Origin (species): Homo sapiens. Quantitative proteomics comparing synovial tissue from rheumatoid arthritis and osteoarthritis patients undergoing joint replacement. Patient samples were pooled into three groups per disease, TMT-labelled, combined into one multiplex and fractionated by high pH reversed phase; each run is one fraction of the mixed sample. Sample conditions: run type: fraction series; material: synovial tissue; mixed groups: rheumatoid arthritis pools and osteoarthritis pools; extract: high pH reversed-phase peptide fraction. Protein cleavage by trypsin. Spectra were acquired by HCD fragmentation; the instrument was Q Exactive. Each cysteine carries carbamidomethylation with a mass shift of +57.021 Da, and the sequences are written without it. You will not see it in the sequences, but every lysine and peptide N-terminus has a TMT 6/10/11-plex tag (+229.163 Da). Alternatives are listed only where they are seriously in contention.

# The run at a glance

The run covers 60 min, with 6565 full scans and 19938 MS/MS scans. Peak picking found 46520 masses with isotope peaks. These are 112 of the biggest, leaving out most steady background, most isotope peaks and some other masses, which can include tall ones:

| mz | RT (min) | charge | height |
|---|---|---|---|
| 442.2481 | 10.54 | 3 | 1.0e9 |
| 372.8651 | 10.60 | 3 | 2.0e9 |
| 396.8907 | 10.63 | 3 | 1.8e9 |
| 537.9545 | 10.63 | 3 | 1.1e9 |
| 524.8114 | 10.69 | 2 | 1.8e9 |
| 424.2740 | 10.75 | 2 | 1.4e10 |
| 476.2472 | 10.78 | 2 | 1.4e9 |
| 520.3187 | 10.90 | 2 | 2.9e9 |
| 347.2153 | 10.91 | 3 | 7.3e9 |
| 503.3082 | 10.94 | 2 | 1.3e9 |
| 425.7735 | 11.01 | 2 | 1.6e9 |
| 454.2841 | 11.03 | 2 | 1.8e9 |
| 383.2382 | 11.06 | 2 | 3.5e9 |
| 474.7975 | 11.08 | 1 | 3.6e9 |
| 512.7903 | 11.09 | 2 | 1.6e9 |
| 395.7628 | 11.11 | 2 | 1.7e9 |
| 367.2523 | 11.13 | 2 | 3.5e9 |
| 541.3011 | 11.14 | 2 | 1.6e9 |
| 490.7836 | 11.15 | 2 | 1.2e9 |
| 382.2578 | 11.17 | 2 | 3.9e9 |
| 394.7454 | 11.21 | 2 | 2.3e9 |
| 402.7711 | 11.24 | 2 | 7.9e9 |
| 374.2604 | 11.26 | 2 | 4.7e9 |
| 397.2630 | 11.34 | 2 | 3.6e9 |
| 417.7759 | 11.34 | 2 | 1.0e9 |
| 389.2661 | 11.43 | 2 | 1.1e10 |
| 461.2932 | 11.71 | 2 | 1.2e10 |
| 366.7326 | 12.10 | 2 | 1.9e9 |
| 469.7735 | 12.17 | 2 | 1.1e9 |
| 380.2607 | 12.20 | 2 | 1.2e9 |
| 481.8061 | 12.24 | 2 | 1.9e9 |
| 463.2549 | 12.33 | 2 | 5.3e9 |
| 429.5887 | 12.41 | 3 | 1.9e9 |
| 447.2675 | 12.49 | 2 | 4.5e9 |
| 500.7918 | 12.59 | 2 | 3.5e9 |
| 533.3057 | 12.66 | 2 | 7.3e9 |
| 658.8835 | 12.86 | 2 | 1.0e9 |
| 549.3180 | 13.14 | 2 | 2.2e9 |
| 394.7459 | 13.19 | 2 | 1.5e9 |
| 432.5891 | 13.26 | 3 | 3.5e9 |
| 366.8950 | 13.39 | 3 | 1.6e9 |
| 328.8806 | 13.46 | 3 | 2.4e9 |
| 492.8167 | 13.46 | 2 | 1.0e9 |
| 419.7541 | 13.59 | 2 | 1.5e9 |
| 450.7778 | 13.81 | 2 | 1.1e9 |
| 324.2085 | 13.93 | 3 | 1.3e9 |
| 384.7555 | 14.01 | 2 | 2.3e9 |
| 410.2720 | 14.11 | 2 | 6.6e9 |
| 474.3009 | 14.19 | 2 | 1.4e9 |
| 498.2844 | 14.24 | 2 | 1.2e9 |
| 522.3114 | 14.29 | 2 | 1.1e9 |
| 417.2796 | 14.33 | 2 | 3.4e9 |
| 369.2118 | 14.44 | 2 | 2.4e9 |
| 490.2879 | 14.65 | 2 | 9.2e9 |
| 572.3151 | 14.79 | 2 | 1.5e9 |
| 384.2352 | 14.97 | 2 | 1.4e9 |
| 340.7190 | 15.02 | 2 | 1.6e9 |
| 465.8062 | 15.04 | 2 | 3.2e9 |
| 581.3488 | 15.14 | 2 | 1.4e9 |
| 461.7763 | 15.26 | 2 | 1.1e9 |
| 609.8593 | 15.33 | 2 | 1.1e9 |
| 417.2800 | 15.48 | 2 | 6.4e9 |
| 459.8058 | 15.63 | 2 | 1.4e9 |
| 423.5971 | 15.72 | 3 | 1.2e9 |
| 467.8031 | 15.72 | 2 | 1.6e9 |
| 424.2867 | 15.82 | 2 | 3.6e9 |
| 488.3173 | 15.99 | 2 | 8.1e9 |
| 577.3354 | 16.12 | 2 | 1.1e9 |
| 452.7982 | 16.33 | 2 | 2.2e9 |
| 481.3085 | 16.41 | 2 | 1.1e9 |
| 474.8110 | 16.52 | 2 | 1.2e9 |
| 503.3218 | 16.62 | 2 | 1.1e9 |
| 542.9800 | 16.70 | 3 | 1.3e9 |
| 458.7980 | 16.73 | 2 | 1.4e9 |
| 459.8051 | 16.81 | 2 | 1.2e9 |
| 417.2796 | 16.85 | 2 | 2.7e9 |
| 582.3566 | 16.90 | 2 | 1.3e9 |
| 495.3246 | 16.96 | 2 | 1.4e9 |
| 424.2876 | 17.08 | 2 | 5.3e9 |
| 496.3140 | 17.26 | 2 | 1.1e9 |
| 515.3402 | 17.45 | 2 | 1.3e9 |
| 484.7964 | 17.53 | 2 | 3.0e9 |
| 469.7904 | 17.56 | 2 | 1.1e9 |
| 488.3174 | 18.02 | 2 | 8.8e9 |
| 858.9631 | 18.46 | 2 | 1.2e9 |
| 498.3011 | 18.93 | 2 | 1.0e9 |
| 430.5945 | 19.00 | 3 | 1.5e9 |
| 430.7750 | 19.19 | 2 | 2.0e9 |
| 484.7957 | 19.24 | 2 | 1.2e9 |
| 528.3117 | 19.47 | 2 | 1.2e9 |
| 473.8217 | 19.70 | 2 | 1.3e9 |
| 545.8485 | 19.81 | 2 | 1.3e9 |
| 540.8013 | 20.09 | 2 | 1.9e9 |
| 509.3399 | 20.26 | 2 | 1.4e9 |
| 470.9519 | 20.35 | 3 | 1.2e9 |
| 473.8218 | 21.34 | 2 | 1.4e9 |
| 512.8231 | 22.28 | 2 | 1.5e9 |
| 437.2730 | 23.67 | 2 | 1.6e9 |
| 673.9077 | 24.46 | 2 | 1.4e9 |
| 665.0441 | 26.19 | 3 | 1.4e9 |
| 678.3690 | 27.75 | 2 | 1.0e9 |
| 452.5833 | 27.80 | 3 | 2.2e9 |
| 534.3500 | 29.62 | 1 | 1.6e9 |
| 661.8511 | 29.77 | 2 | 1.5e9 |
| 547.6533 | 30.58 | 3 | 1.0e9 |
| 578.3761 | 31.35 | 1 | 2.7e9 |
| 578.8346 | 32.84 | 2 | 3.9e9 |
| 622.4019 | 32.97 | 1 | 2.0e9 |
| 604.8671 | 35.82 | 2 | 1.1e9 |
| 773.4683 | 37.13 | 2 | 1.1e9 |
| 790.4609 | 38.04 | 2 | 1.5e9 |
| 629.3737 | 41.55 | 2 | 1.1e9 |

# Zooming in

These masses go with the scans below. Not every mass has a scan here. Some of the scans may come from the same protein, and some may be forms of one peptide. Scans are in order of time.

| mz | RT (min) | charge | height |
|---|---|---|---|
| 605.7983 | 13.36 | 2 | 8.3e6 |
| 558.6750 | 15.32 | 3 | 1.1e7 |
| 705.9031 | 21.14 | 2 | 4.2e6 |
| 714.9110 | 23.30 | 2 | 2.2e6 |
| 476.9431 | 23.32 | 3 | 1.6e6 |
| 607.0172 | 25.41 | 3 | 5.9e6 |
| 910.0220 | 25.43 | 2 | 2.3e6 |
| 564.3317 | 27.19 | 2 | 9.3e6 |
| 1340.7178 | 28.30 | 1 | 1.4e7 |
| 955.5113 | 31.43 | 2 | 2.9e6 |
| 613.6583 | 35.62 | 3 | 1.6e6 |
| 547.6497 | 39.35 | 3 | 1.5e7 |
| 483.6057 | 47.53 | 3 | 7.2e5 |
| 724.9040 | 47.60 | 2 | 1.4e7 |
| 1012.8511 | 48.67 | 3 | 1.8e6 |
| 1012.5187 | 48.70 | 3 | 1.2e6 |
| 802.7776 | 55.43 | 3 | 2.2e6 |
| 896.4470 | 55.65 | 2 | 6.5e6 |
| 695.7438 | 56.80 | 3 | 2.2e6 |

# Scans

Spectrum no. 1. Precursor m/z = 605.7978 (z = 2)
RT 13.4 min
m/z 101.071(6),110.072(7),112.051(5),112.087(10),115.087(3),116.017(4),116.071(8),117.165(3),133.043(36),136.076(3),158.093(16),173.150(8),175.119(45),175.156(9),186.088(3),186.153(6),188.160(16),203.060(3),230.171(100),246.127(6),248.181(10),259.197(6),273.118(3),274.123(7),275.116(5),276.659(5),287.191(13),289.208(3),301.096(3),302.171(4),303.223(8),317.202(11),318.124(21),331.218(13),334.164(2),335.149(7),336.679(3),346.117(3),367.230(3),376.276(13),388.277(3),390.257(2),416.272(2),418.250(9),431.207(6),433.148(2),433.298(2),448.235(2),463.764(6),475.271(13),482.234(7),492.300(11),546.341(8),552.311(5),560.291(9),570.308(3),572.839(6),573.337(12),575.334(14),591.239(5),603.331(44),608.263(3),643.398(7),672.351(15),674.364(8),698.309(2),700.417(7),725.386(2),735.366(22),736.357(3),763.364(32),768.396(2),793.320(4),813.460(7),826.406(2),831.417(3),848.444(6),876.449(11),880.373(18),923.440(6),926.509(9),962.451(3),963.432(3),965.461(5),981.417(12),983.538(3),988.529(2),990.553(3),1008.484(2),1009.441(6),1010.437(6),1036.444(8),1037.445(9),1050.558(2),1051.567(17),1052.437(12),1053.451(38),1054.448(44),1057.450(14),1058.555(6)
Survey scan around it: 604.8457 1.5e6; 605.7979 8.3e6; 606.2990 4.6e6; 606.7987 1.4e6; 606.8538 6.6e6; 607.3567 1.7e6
Call: TSGQCLCR (99%)
Annotation: 101.071: Q immonium, 112.087: R-NH3 immonium, 133.043: C(cam) immonium, 158.093: y_1-NH3, 175.119: y_1, 230.171: whole tag, 273.118: SGQ internal, 303.223: a_1, 318.124: y_2-NH3, 331.218: b_1, 335.149: y_2, 346.117: GQC internal, 390.257: a_2, 418.250: b_2, 431.207: y_3-NH3, 433.148: SGQC internal, 448.235: y_3, 475.271: b_3, 575.334: a_4, 591.239: y_4-NH3, 603.331: b_4, 608.263: y_4, 735.366: a_5, 763.364: b_5, 876.449: b_6, 880.373: y_7

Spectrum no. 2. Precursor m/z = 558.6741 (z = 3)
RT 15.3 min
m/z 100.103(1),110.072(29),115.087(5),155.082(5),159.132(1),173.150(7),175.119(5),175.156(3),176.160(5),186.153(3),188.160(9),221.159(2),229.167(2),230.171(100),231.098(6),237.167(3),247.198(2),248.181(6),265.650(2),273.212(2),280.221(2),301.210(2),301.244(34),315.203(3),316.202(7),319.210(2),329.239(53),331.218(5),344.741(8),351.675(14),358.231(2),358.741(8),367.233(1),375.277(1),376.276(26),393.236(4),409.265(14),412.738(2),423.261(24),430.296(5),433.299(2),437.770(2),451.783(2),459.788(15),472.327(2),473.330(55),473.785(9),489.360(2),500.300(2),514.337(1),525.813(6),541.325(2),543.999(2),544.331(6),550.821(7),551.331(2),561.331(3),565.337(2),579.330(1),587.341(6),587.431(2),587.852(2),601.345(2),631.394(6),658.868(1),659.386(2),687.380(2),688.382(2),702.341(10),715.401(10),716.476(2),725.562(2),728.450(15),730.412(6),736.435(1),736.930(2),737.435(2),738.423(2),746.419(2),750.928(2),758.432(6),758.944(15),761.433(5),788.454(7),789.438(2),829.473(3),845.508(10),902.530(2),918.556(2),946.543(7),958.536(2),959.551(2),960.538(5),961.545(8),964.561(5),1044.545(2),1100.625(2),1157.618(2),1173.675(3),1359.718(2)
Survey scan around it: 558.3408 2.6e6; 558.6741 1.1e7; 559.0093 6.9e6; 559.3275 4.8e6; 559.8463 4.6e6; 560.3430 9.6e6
Call: KEETPGTPK (99%)
Annotation: 230.171: whole tag, 237.167: y_2++, 316.202: y_4++, 358.741: b_2++, 376.276: y_1, 423.261: b_3++, 473.330: y_2, 473.785: b_4++, 550.821: b_6++, 587.431: b_1, 601.345: b_7++, 631.394: y_4, 716.476: b_2, 728.450: y_5, 845.508: b_3, 946.543: b_4, 958.536: y_7, 1100.625: b_6

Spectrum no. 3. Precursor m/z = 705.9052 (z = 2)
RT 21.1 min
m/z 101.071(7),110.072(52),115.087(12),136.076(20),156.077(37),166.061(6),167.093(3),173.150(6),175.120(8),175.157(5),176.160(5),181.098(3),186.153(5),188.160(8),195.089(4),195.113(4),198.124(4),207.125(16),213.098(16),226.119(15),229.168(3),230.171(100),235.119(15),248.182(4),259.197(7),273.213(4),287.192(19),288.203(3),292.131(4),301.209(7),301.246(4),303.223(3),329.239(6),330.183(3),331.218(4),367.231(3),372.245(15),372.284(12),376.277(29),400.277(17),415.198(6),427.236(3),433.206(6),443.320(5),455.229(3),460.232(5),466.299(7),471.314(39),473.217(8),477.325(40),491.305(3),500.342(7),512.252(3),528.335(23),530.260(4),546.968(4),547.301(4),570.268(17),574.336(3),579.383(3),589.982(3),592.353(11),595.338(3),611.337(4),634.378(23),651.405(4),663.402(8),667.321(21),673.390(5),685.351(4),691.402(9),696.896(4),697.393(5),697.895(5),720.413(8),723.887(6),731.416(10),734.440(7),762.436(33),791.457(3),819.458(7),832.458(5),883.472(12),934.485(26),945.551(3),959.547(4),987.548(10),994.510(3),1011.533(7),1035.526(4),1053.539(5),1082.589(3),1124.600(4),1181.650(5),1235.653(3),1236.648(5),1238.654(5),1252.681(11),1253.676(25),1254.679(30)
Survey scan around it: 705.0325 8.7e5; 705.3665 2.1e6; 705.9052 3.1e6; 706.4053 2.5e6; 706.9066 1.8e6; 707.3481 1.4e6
Call: GLQYQDTK (99%)
Annotation: 101.071: Q immonium, 136.076: Y immonium, 230.171: whole tag, 259.197: a_1, 287.192: b_1, 372.284: a_2, 376.277: y_1, 400.277: b_2, 477.325: y_2, 500.342: a_3, 528.335: b_3, 574.336: y_3-H2O, 592.353: y_3, 663.402: a_4, 673.390: b_4-H2O, 691.402: b_4, 696.896: precursor-H2O++, 697.393: precursor-NH3++, 697.895: precursor-NH3++ isotope, 720.413: y_4, 791.457: a_5, 819.458: b_5, 883.472: y_5, 934.485: b_6, 994.510: y_6-NH3, 1011.533: y_6, 1035.526: b_7

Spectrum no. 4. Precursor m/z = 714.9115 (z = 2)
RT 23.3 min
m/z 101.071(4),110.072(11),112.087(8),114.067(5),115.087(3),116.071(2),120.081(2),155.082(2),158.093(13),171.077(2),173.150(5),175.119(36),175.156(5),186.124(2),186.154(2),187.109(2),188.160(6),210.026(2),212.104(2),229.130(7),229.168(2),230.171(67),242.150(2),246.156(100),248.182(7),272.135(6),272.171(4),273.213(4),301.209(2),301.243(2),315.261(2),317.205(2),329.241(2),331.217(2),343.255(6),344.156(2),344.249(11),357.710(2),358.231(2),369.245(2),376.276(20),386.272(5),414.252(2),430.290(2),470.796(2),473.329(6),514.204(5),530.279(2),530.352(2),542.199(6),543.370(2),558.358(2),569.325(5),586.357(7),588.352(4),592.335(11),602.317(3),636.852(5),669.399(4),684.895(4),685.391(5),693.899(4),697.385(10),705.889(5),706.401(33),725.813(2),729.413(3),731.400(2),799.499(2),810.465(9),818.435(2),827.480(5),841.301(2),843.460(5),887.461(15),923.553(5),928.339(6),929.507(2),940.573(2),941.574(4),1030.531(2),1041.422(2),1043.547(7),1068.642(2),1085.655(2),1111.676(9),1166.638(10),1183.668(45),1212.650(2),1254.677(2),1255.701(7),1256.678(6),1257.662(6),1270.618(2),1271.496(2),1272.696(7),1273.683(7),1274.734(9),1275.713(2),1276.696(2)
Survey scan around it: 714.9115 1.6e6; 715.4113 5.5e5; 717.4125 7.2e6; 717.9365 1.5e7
Call: RAEQLLQDAR (99%)
Annotation: 101.071: Q immonium, 112.087: R-NH3 immonium, 158.093: y_1-NH3, 175.119: y_1, 229.130: y_2-NH3, 230.171: whole tag, 242.150: QL internal, 246.156: y_2, 344.156: y_3-NH3, 386.272: b_1, 414.252: b_5++, 470.796: b_6++, 558.358: a_3, 569.325: b_3-NH3, 586.357: b_3, 592.335: b_8++, 602.317: y_5, 697.385: b_4-NH3, 706.401: precursor-NH3++, 799.499: a_5, 810.465: b_5-NH3, 827.480: b_5, 843.460: y_7, 923.553: b_6-NH3, 940.573: b_6, 1043.547: y_9, 1068.642: b_7, 1166.638: b_8-NH3, 1183.668: b_8, 1254.677: b_9

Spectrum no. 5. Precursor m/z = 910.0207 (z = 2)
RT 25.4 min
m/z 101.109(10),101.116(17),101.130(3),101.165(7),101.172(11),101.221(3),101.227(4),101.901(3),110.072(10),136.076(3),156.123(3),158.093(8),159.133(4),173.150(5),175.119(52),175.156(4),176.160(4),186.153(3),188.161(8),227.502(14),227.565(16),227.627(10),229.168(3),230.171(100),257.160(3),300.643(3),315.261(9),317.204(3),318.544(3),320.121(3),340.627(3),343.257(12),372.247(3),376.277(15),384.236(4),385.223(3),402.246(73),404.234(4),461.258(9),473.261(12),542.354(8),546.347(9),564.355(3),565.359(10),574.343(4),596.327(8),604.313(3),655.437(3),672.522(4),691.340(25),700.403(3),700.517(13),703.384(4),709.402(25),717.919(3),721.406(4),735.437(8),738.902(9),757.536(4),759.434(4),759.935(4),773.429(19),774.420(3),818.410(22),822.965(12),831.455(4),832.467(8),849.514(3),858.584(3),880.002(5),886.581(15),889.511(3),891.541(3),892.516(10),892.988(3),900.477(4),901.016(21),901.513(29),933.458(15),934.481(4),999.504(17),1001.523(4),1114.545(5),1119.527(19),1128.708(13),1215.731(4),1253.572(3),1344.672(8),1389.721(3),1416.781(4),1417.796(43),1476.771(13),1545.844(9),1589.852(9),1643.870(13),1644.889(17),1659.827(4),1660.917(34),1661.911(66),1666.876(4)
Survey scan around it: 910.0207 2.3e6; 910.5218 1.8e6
Call: LKGELESSDQVR (99%)
Annotation: 158.093: y_1-NH3, 175.119: y_1, 230.171: whole tag, 257.160: y_2-NH3, 315.261: a_1, 343.257: b_1, 384.236: y_3-H2O, 385.223: y_3-NH3, 402.246: y_3, 604.313: y_5, 672.522: a_2, 691.340: y_6, 700.403: b_9-H2O++, 700.517: b_2, 709.402: b_9++, 738.902: y_11++, 757.536: b_3, 773.429: b_10++, 822.965: b_11++, 858.584: a_4, 886.581: b_4, 901.016: precursor-H2O++, 901.513: precursor-NH3++, 933.458: y_8, 1119.527: y_10, 1128.708: b_6, 1215.731: b_7, 1417.796: b_9, 1476.771: y_11, 1545.844: b_10, 1644.889: b_11

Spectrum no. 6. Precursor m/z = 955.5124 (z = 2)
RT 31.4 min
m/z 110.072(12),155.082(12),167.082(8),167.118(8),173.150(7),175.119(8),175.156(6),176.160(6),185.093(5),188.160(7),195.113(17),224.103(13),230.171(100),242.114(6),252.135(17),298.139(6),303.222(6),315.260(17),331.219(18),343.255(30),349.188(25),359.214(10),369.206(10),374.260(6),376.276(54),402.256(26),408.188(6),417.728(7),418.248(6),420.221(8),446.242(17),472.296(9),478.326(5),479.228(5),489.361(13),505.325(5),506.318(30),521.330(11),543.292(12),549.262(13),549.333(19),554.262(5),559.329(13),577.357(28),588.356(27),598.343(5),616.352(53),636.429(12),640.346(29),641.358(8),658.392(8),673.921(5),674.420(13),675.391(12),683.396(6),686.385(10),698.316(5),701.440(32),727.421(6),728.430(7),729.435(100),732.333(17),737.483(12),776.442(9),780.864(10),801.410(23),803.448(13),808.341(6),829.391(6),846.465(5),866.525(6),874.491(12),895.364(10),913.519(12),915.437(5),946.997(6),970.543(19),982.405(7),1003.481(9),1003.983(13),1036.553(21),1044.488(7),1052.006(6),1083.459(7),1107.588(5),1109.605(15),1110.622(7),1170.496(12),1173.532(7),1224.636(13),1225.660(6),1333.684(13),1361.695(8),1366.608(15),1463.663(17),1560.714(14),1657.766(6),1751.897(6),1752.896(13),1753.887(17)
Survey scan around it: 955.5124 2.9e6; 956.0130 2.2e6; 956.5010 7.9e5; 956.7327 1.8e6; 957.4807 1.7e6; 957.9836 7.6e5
Call: IYAPEAPYTSPDK (90%)
Annotation: 230.171: whole tag, 298.139: APE internal, 315.260: a_1, 343.255: b_1, 376.276: y_1, 478.326: a_2, 506.318: b_2, 577.357: b_3, 588.356: y_3, 675.391: y_4, 776.442: y_5, 803.448: b_5, 874.491: b_6, 946.997: precursor-NH3++, 1036.553: y_7, 1107.588: y_8, 1333.684: y_10

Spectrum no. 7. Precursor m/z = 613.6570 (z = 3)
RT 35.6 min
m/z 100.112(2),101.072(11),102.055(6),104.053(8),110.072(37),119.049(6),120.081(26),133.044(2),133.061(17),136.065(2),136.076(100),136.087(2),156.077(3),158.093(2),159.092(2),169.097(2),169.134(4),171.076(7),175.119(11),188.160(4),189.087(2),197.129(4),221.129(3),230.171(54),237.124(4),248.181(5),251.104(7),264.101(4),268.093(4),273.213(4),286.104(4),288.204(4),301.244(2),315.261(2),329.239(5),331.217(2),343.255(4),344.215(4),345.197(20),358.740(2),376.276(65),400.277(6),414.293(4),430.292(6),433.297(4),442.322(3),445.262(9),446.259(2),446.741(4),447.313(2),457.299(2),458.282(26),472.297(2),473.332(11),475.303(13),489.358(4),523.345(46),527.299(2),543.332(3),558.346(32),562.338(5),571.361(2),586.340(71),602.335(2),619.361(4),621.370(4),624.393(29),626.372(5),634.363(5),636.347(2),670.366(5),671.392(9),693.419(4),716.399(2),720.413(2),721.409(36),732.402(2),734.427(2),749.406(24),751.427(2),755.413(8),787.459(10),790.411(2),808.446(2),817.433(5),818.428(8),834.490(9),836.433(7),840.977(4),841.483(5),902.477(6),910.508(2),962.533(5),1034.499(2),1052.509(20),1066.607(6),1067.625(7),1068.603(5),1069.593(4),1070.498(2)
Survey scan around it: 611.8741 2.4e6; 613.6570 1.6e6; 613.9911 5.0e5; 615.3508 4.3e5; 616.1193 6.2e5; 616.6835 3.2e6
Call: DLQYSTDYTFK (99%)
Annotation: 101.072: Q immonium, 120.081: F immonium, 136.076: Y immonium, 171.076: ST-H2O internal, 189.087: ST internal, 230.171: whole tag, 251.104: YS internal, 345.197: b_1, 376.276: y_1, 430.292: a_2, 458.282: b_2, 523.345: y_2, 558.346: a_3, 586.340: b_3, 624.393: y_3, 721.409: a_4, 749.406: b_4, 787.459: y_4, 808.446: a_5, 818.428: b_5-H2O, 836.433: b_5, 902.477: y_5, 1034.499: b_7-H2O, 1052.509: b_7

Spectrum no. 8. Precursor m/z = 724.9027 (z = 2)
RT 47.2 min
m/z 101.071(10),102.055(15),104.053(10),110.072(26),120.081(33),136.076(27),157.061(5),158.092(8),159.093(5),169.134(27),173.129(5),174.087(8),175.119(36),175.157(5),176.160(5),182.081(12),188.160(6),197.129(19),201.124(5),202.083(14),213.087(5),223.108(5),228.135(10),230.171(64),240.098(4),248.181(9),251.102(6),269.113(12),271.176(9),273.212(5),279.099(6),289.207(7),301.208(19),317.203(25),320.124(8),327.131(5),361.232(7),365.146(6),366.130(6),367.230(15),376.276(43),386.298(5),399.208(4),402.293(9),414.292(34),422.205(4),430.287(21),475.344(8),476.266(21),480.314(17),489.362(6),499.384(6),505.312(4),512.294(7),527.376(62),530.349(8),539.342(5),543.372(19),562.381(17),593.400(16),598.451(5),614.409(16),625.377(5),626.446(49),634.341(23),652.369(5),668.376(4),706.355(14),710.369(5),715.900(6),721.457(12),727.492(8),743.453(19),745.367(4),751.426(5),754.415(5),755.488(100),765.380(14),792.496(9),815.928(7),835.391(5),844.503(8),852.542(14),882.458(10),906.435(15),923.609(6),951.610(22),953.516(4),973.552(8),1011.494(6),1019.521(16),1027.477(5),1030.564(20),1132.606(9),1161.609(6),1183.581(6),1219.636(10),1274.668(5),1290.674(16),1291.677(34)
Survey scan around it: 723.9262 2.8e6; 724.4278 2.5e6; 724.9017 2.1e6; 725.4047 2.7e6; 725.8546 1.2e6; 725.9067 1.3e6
Call: SILAETEGMLR (99%)
Annotation: 102.055: E immonium, 104.053: M immonium, 158.092: y_1-NH3, 175.119: y_1, 230.171: whole tag, 271.176: y_2-NH3, 289.207: a_1, 317.203: b_1, 402.293: a_2, 430.287: b_2, 476.266: y_4, 543.372: b_3, 614.409: b_4, 706.355: y_6, 715.900: precursor-H2O++, 743.453: b_5, 835.391: y_7, 844.503: b_6, 906.435: y_8, 973.552: b_7, 1019.521: y_9, 1030.564: b_8, 1132.606: y_10, 1161.609: b_9

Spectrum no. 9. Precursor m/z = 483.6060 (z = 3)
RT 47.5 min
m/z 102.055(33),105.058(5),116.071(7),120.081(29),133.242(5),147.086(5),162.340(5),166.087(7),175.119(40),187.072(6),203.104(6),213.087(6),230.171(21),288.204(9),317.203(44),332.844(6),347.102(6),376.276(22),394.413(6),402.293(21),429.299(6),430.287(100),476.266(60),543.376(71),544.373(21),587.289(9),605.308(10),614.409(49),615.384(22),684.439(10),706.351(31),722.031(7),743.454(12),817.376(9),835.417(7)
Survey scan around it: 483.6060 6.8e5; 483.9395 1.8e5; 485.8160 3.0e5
The same neutral mass as scan 8, at another charge and at about the same time. Recurring here: that scan's b_1, b_2, b_3, b_4, b_5, y_1, y_4 and y_6.
Call: SILAETEGMLR (99%)
Annotation: 102.055: E immonium, 175.119: y_1, 187.072: EG internal, 230.171: whole tag, 288.204: y_2, 317.203: b_1, 402.293: a_2, 430.287: b_2, 476.266: y_4, 543.376: b_3, 605.308: y_5, 614.409: b_4, 706.351: y_6, 743.454: b_5

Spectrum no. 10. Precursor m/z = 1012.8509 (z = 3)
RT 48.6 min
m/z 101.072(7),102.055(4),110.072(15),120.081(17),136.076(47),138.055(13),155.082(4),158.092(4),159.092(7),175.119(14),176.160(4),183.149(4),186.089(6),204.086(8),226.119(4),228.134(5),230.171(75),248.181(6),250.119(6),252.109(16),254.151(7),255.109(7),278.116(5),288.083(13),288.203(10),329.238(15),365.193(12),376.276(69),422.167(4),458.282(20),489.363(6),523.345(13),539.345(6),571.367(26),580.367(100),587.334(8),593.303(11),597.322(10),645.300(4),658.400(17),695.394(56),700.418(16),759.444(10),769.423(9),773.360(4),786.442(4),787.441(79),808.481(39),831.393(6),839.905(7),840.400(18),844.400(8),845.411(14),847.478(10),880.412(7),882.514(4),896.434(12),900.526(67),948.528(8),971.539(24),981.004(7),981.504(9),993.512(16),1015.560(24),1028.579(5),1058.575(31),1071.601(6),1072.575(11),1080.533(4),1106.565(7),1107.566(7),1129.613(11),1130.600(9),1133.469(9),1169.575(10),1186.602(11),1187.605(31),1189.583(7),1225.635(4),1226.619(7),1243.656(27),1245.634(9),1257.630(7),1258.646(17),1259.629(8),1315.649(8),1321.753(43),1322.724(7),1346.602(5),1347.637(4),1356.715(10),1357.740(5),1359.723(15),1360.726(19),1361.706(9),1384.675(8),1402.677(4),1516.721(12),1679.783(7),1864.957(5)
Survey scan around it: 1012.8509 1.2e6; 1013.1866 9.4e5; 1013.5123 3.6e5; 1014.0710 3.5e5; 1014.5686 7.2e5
Call: VELSEIN(deam)GDAGSNYINASYIDGFK with an M+1 precursor (90%)
Annotation: 102.055: E immonium, 120.081: F immonium, 136.076: Y immonium, 158.092: NA-CO internal, 186.089: NA internal, 228.134: IN internal, 230.171: whole tag, 250.119: NY-CO internal, 278.116: NY internal, 288.083: N(deam)GD internal, 329.238: b_1, 376.276: y_1, 422.167: GSNY internal, 458.282: b_2, 523.345: y_2, 571.367: b_3, 580.367: y_3, 658.400: b_4, 695.394: y_4, 759.444: a_5, 769.423: b_5-H2O, 787.441: b_5, 808.481: y_5, 882.514: b_6-H2O, 900.526: b_6, 971.539: y_6, 1015.560: b_7, 1058.575: y_7, 1072.575: b_8, 1129.613: y_8, 1187.605: b_9, 1189.583: y_20++, 1225.635: y_9-H2O, 1226.619: y_9-NH3, 1243.656: y_9, 1258.646: b_10, 1315.649: b_11, 1384.675: b_12-H2O, 1679.783: b_14

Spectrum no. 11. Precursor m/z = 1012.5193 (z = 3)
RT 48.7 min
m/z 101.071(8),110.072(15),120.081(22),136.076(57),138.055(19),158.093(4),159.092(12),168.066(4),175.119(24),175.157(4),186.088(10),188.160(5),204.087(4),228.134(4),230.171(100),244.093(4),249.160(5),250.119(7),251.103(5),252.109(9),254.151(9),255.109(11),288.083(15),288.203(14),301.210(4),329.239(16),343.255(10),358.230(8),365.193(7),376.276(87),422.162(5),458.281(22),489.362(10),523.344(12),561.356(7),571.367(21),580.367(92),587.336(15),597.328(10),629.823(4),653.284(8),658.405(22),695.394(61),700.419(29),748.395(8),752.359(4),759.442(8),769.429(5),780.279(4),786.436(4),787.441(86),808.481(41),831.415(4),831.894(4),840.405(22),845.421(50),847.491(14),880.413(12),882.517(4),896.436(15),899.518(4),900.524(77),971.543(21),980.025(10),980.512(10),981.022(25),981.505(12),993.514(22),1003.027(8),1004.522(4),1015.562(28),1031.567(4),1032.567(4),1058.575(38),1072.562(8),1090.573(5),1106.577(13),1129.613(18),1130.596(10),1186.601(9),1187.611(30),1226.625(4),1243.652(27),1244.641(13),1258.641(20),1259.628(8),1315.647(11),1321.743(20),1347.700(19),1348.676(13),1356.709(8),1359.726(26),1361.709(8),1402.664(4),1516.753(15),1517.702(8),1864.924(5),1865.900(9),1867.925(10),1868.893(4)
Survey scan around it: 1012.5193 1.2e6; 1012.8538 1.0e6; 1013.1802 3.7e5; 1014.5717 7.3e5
Call: VELSEIN(deam)GDAGSNYINASYIDGFK (99%)
Annotation: 120.081: F immonium, 136.076: Y immonium, 158.093: NA-CO internal, 186.088: NA internal, 228.134: IN internal, 230.171: whole tag, 244.093: GDA internal, 251.103: SY internal, 288.083: N(deam)GD internal, 329.239: b_1, 376.276: y_1, 458.281: b_2, 523.344: y_2, 571.367: b_3, 580.367: y_3, 658.405: b_4, 695.394: y_4, 759.442: a_5, 769.429: b_5-H2O, 787.441: b_5, 808.481: y_5, 882.517: b_6-H2O, 900.524: b_6, 971.543: y_6, 1015.562: b_7, 1058.575: y_7, 1129.613: y_8, 1187.611: b_9, 1226.625: y_9-NH3, 1243.652: y_9, 1258.641: b_10, 1315.647: b_11, 1516.753: b_13

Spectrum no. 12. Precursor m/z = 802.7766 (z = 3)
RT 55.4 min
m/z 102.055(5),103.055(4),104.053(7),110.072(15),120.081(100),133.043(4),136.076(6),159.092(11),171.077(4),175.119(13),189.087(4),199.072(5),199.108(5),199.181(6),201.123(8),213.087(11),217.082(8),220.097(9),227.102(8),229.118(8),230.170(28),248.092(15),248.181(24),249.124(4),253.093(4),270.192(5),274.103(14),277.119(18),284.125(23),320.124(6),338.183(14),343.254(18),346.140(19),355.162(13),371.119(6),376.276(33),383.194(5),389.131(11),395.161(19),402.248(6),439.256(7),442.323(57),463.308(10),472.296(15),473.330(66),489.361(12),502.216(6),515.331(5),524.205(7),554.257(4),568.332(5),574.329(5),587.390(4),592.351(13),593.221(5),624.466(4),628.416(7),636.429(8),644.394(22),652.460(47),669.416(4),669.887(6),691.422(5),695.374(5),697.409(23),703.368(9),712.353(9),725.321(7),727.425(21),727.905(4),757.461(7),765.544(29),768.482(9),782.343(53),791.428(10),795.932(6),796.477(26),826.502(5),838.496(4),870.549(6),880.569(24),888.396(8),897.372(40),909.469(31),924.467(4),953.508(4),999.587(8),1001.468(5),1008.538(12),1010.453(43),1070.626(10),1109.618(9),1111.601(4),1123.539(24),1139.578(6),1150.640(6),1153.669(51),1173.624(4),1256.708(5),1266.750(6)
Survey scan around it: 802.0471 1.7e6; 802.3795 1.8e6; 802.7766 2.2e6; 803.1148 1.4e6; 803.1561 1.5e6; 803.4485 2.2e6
Call: LEPQVPEQWAELELIVQR (90%)
Annotation: 102.055: E immonium, 159.092: W immonium, 175.119: y_1, 230.170: whole tag, 343.254: b_1, 402.248: y_3, 472.296: b_2, 515.331: y_4, 628.416: y_5, 669.416: a_4, 697.409: b_4, 757.461: y_6, 768.482: a_5, 796.477: b_5, 870.549: y_7, 999.587: y_8, 1070.626: y_9, 1150.640: b_8, 1256.708: y_10

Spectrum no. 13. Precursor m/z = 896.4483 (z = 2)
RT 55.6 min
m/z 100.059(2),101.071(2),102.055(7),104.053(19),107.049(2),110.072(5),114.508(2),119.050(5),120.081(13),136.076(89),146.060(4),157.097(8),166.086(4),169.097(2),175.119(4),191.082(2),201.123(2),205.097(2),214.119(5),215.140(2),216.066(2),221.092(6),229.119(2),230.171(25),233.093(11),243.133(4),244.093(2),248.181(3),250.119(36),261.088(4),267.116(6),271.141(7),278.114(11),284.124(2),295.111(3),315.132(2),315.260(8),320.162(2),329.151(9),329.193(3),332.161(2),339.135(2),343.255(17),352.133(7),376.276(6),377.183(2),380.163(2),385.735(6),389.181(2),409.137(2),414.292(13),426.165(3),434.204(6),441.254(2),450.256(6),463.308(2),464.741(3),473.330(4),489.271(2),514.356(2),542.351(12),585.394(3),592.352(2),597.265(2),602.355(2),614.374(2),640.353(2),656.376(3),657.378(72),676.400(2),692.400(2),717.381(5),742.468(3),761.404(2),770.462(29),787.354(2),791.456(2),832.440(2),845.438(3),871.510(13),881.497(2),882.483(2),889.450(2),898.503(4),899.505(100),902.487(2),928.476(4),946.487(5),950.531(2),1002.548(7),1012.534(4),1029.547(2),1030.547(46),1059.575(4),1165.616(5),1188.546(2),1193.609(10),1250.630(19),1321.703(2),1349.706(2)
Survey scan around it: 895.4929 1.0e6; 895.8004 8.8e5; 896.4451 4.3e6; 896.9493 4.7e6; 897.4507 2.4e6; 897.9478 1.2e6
Call: IAQDLEMYGVNYF (99%)
Annotation: 101.071: Q immonium, 102.055: E immonium, 104.053: M immonium, 120.081: F immonium, 136.076: Y immonium, 157.097: GV internal, 166.086: y_1, 201.123: DL-CO internal, 214.119: VN internal, 215.140: LE-CO internal, 221.092: YG internal, 229.119: DL internal, 230.171: whole tag, 243.133: LE internal, 244.093: QD internal, 250.119: NY-CO internal, 267.116: MY-CO internal, 271.141: GVN internal, 278.114: NY internal, 295.111: MY internal, 315.132: AQD internal, 315.260: a_1, 320.162: YGV internal, 329.151: y_2, 343.255: b_1, 352.133: MYG internal, 377.183: VNY internal, 414.292: b_2, 426.165: y_3-NH3, 434.204: YGVN internal, 514.356: a_3, 542.351: b_3, 640.353: b_4-NH3, 657.378: b_4, 742.468: a_5, 770.462: b_5, 871.510: a_6, 881.497: b_6-H2O, 882.483: b_6-NH3, 899.505: b_6, 1002.548: a_7, 1012.534: b_7-H2O, 1030.547: b_7, 1165.616: a_8, 1193.609: b_8, 1250.630: b_9, 1321.703: a_10, 1349.706: b_10

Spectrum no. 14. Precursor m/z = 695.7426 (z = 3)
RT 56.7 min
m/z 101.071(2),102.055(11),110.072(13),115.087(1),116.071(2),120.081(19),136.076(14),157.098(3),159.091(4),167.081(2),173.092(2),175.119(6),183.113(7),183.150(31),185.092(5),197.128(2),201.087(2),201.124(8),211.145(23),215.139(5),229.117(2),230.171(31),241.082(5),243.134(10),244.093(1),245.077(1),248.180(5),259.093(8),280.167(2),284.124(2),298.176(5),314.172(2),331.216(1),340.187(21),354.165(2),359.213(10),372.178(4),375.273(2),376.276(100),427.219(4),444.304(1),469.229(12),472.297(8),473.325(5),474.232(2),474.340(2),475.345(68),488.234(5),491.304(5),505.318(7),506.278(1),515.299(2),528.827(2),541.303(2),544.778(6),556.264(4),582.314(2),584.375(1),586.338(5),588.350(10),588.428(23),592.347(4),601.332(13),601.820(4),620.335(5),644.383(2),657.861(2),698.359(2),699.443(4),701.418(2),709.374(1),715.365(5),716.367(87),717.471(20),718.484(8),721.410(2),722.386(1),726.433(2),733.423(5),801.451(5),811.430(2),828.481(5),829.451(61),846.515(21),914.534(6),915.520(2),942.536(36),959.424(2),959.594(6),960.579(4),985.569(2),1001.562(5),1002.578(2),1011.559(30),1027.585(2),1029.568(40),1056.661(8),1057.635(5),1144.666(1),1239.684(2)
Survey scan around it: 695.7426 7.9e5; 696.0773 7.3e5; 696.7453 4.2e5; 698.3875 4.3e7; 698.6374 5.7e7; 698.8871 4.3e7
Call: ELEDLLSPLEELVK (99%)
Annotation: 102.055: E immonium, 157.098: SP-CO internal, 167.081: SP-H2O internal, 183.113: LS-H2O internal, 183.150: PL-CO internal, 185.092: SP internal, 201.124: LS internal, 211.145: PL internal, 215.139: LE-CO internal, 229.117: DL internal, 230.171: whole tag, 241.082: EE-H2O internal, 243.134: LE internal, 245.077: ED internal, 259.093: EE internal, 280.167: LSP-H2O internal, 298.176: LSP internal, 331.216: a_1, 340.187: PLE internal, 354.165: LEE-H2O internal, 359.213: b_1, 372.178: LEE internal, 376.276: y_1, 427.219: SPLE internal, 444.304: a_2, 469.229: PLEE internal, 472.297: b_2, 475.345: y_2, 528.827: y_7++, 582.314: PLEEL internal, 588.428: y_3, 698.359: b_4-H2O, 716.367: b_4, 717.471: y_4, 801.451: a_5, 829.451: b_5, 846.515: y_5, 914.534: a_6, 942.536: b_6, 959.594: y_6, 1011.559: b_7-H2O, 1029.568: b_7, 1056.661: y_7

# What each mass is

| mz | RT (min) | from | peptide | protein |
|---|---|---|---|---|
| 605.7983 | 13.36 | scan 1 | TSGQCLCR | LAMB2 |
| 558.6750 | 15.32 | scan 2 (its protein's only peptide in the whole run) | KEETPGTPK | SEC62 (rests on one peptide) |
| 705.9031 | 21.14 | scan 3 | GLQYQDTK | MSN |
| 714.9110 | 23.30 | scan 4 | RAEQLLQDAR | LAMB2 |
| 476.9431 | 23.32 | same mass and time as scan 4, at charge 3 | RAEQLLQDAR | LAMB2 |
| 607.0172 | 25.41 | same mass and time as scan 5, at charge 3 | LKGELESSDQVR | RRBP1 |
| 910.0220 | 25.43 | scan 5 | LKGELESSDQVR | RRBP1 |
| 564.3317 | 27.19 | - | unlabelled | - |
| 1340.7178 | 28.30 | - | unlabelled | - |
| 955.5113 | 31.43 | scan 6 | IYAPEAPYTSPDK | PDS5B |
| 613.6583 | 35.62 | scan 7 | DLQYSTDYTFK | PTPRC |
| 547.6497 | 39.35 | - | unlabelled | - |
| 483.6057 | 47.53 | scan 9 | SILAETEGMLR | RRBP1 |
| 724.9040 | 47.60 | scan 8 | SILAETEGMLR | RRBP1 |
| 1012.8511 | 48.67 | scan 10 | VELSEIN(deam)GDAGSNYINASYIDGFK with an M+1 precursor | PTPRC |
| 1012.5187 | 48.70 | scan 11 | VELSEIN(deam)GDAGSNYINASYIDGFK | PTPRC |
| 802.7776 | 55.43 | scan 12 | LEPQVPEQWAELELIVQR | LAMB2 |
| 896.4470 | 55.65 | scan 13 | IAQDLEMYGVNYF | MSN (or a close relative) |
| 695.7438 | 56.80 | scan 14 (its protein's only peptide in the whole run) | ELEDLLSPLEELVK | NUP62 (rests on one peptide) |

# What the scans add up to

- Scans 1, 4 and 12: 3 peptides of Laminin subunit beta-2 (LAMB2, P55268). These scans cover residues 627-644, 846-853 and 1582-1591 of its 1798 residues.
- Scans 3 and 13: 2 peptides of Moesin (MSN, P26038). These scans cover residues 46-53 and 194-206 of its 577 residues. 1 of the peptides could also come from a close relative.
- Scans 5, 8 and 9: 2 peptides of Ribosome-binding protein 1 (RRBP1, Q9P2E9). These scans cover residues 1133-1143 and 1184-1195 of its 1410 residues.
- Scans 7, 10 and 11: 2 peptides of Receptor-type tyrosine-protein phosphatase C (PTPRC, P08575). These scans cover residues 543-553 and 694-717 of its 1306 residues.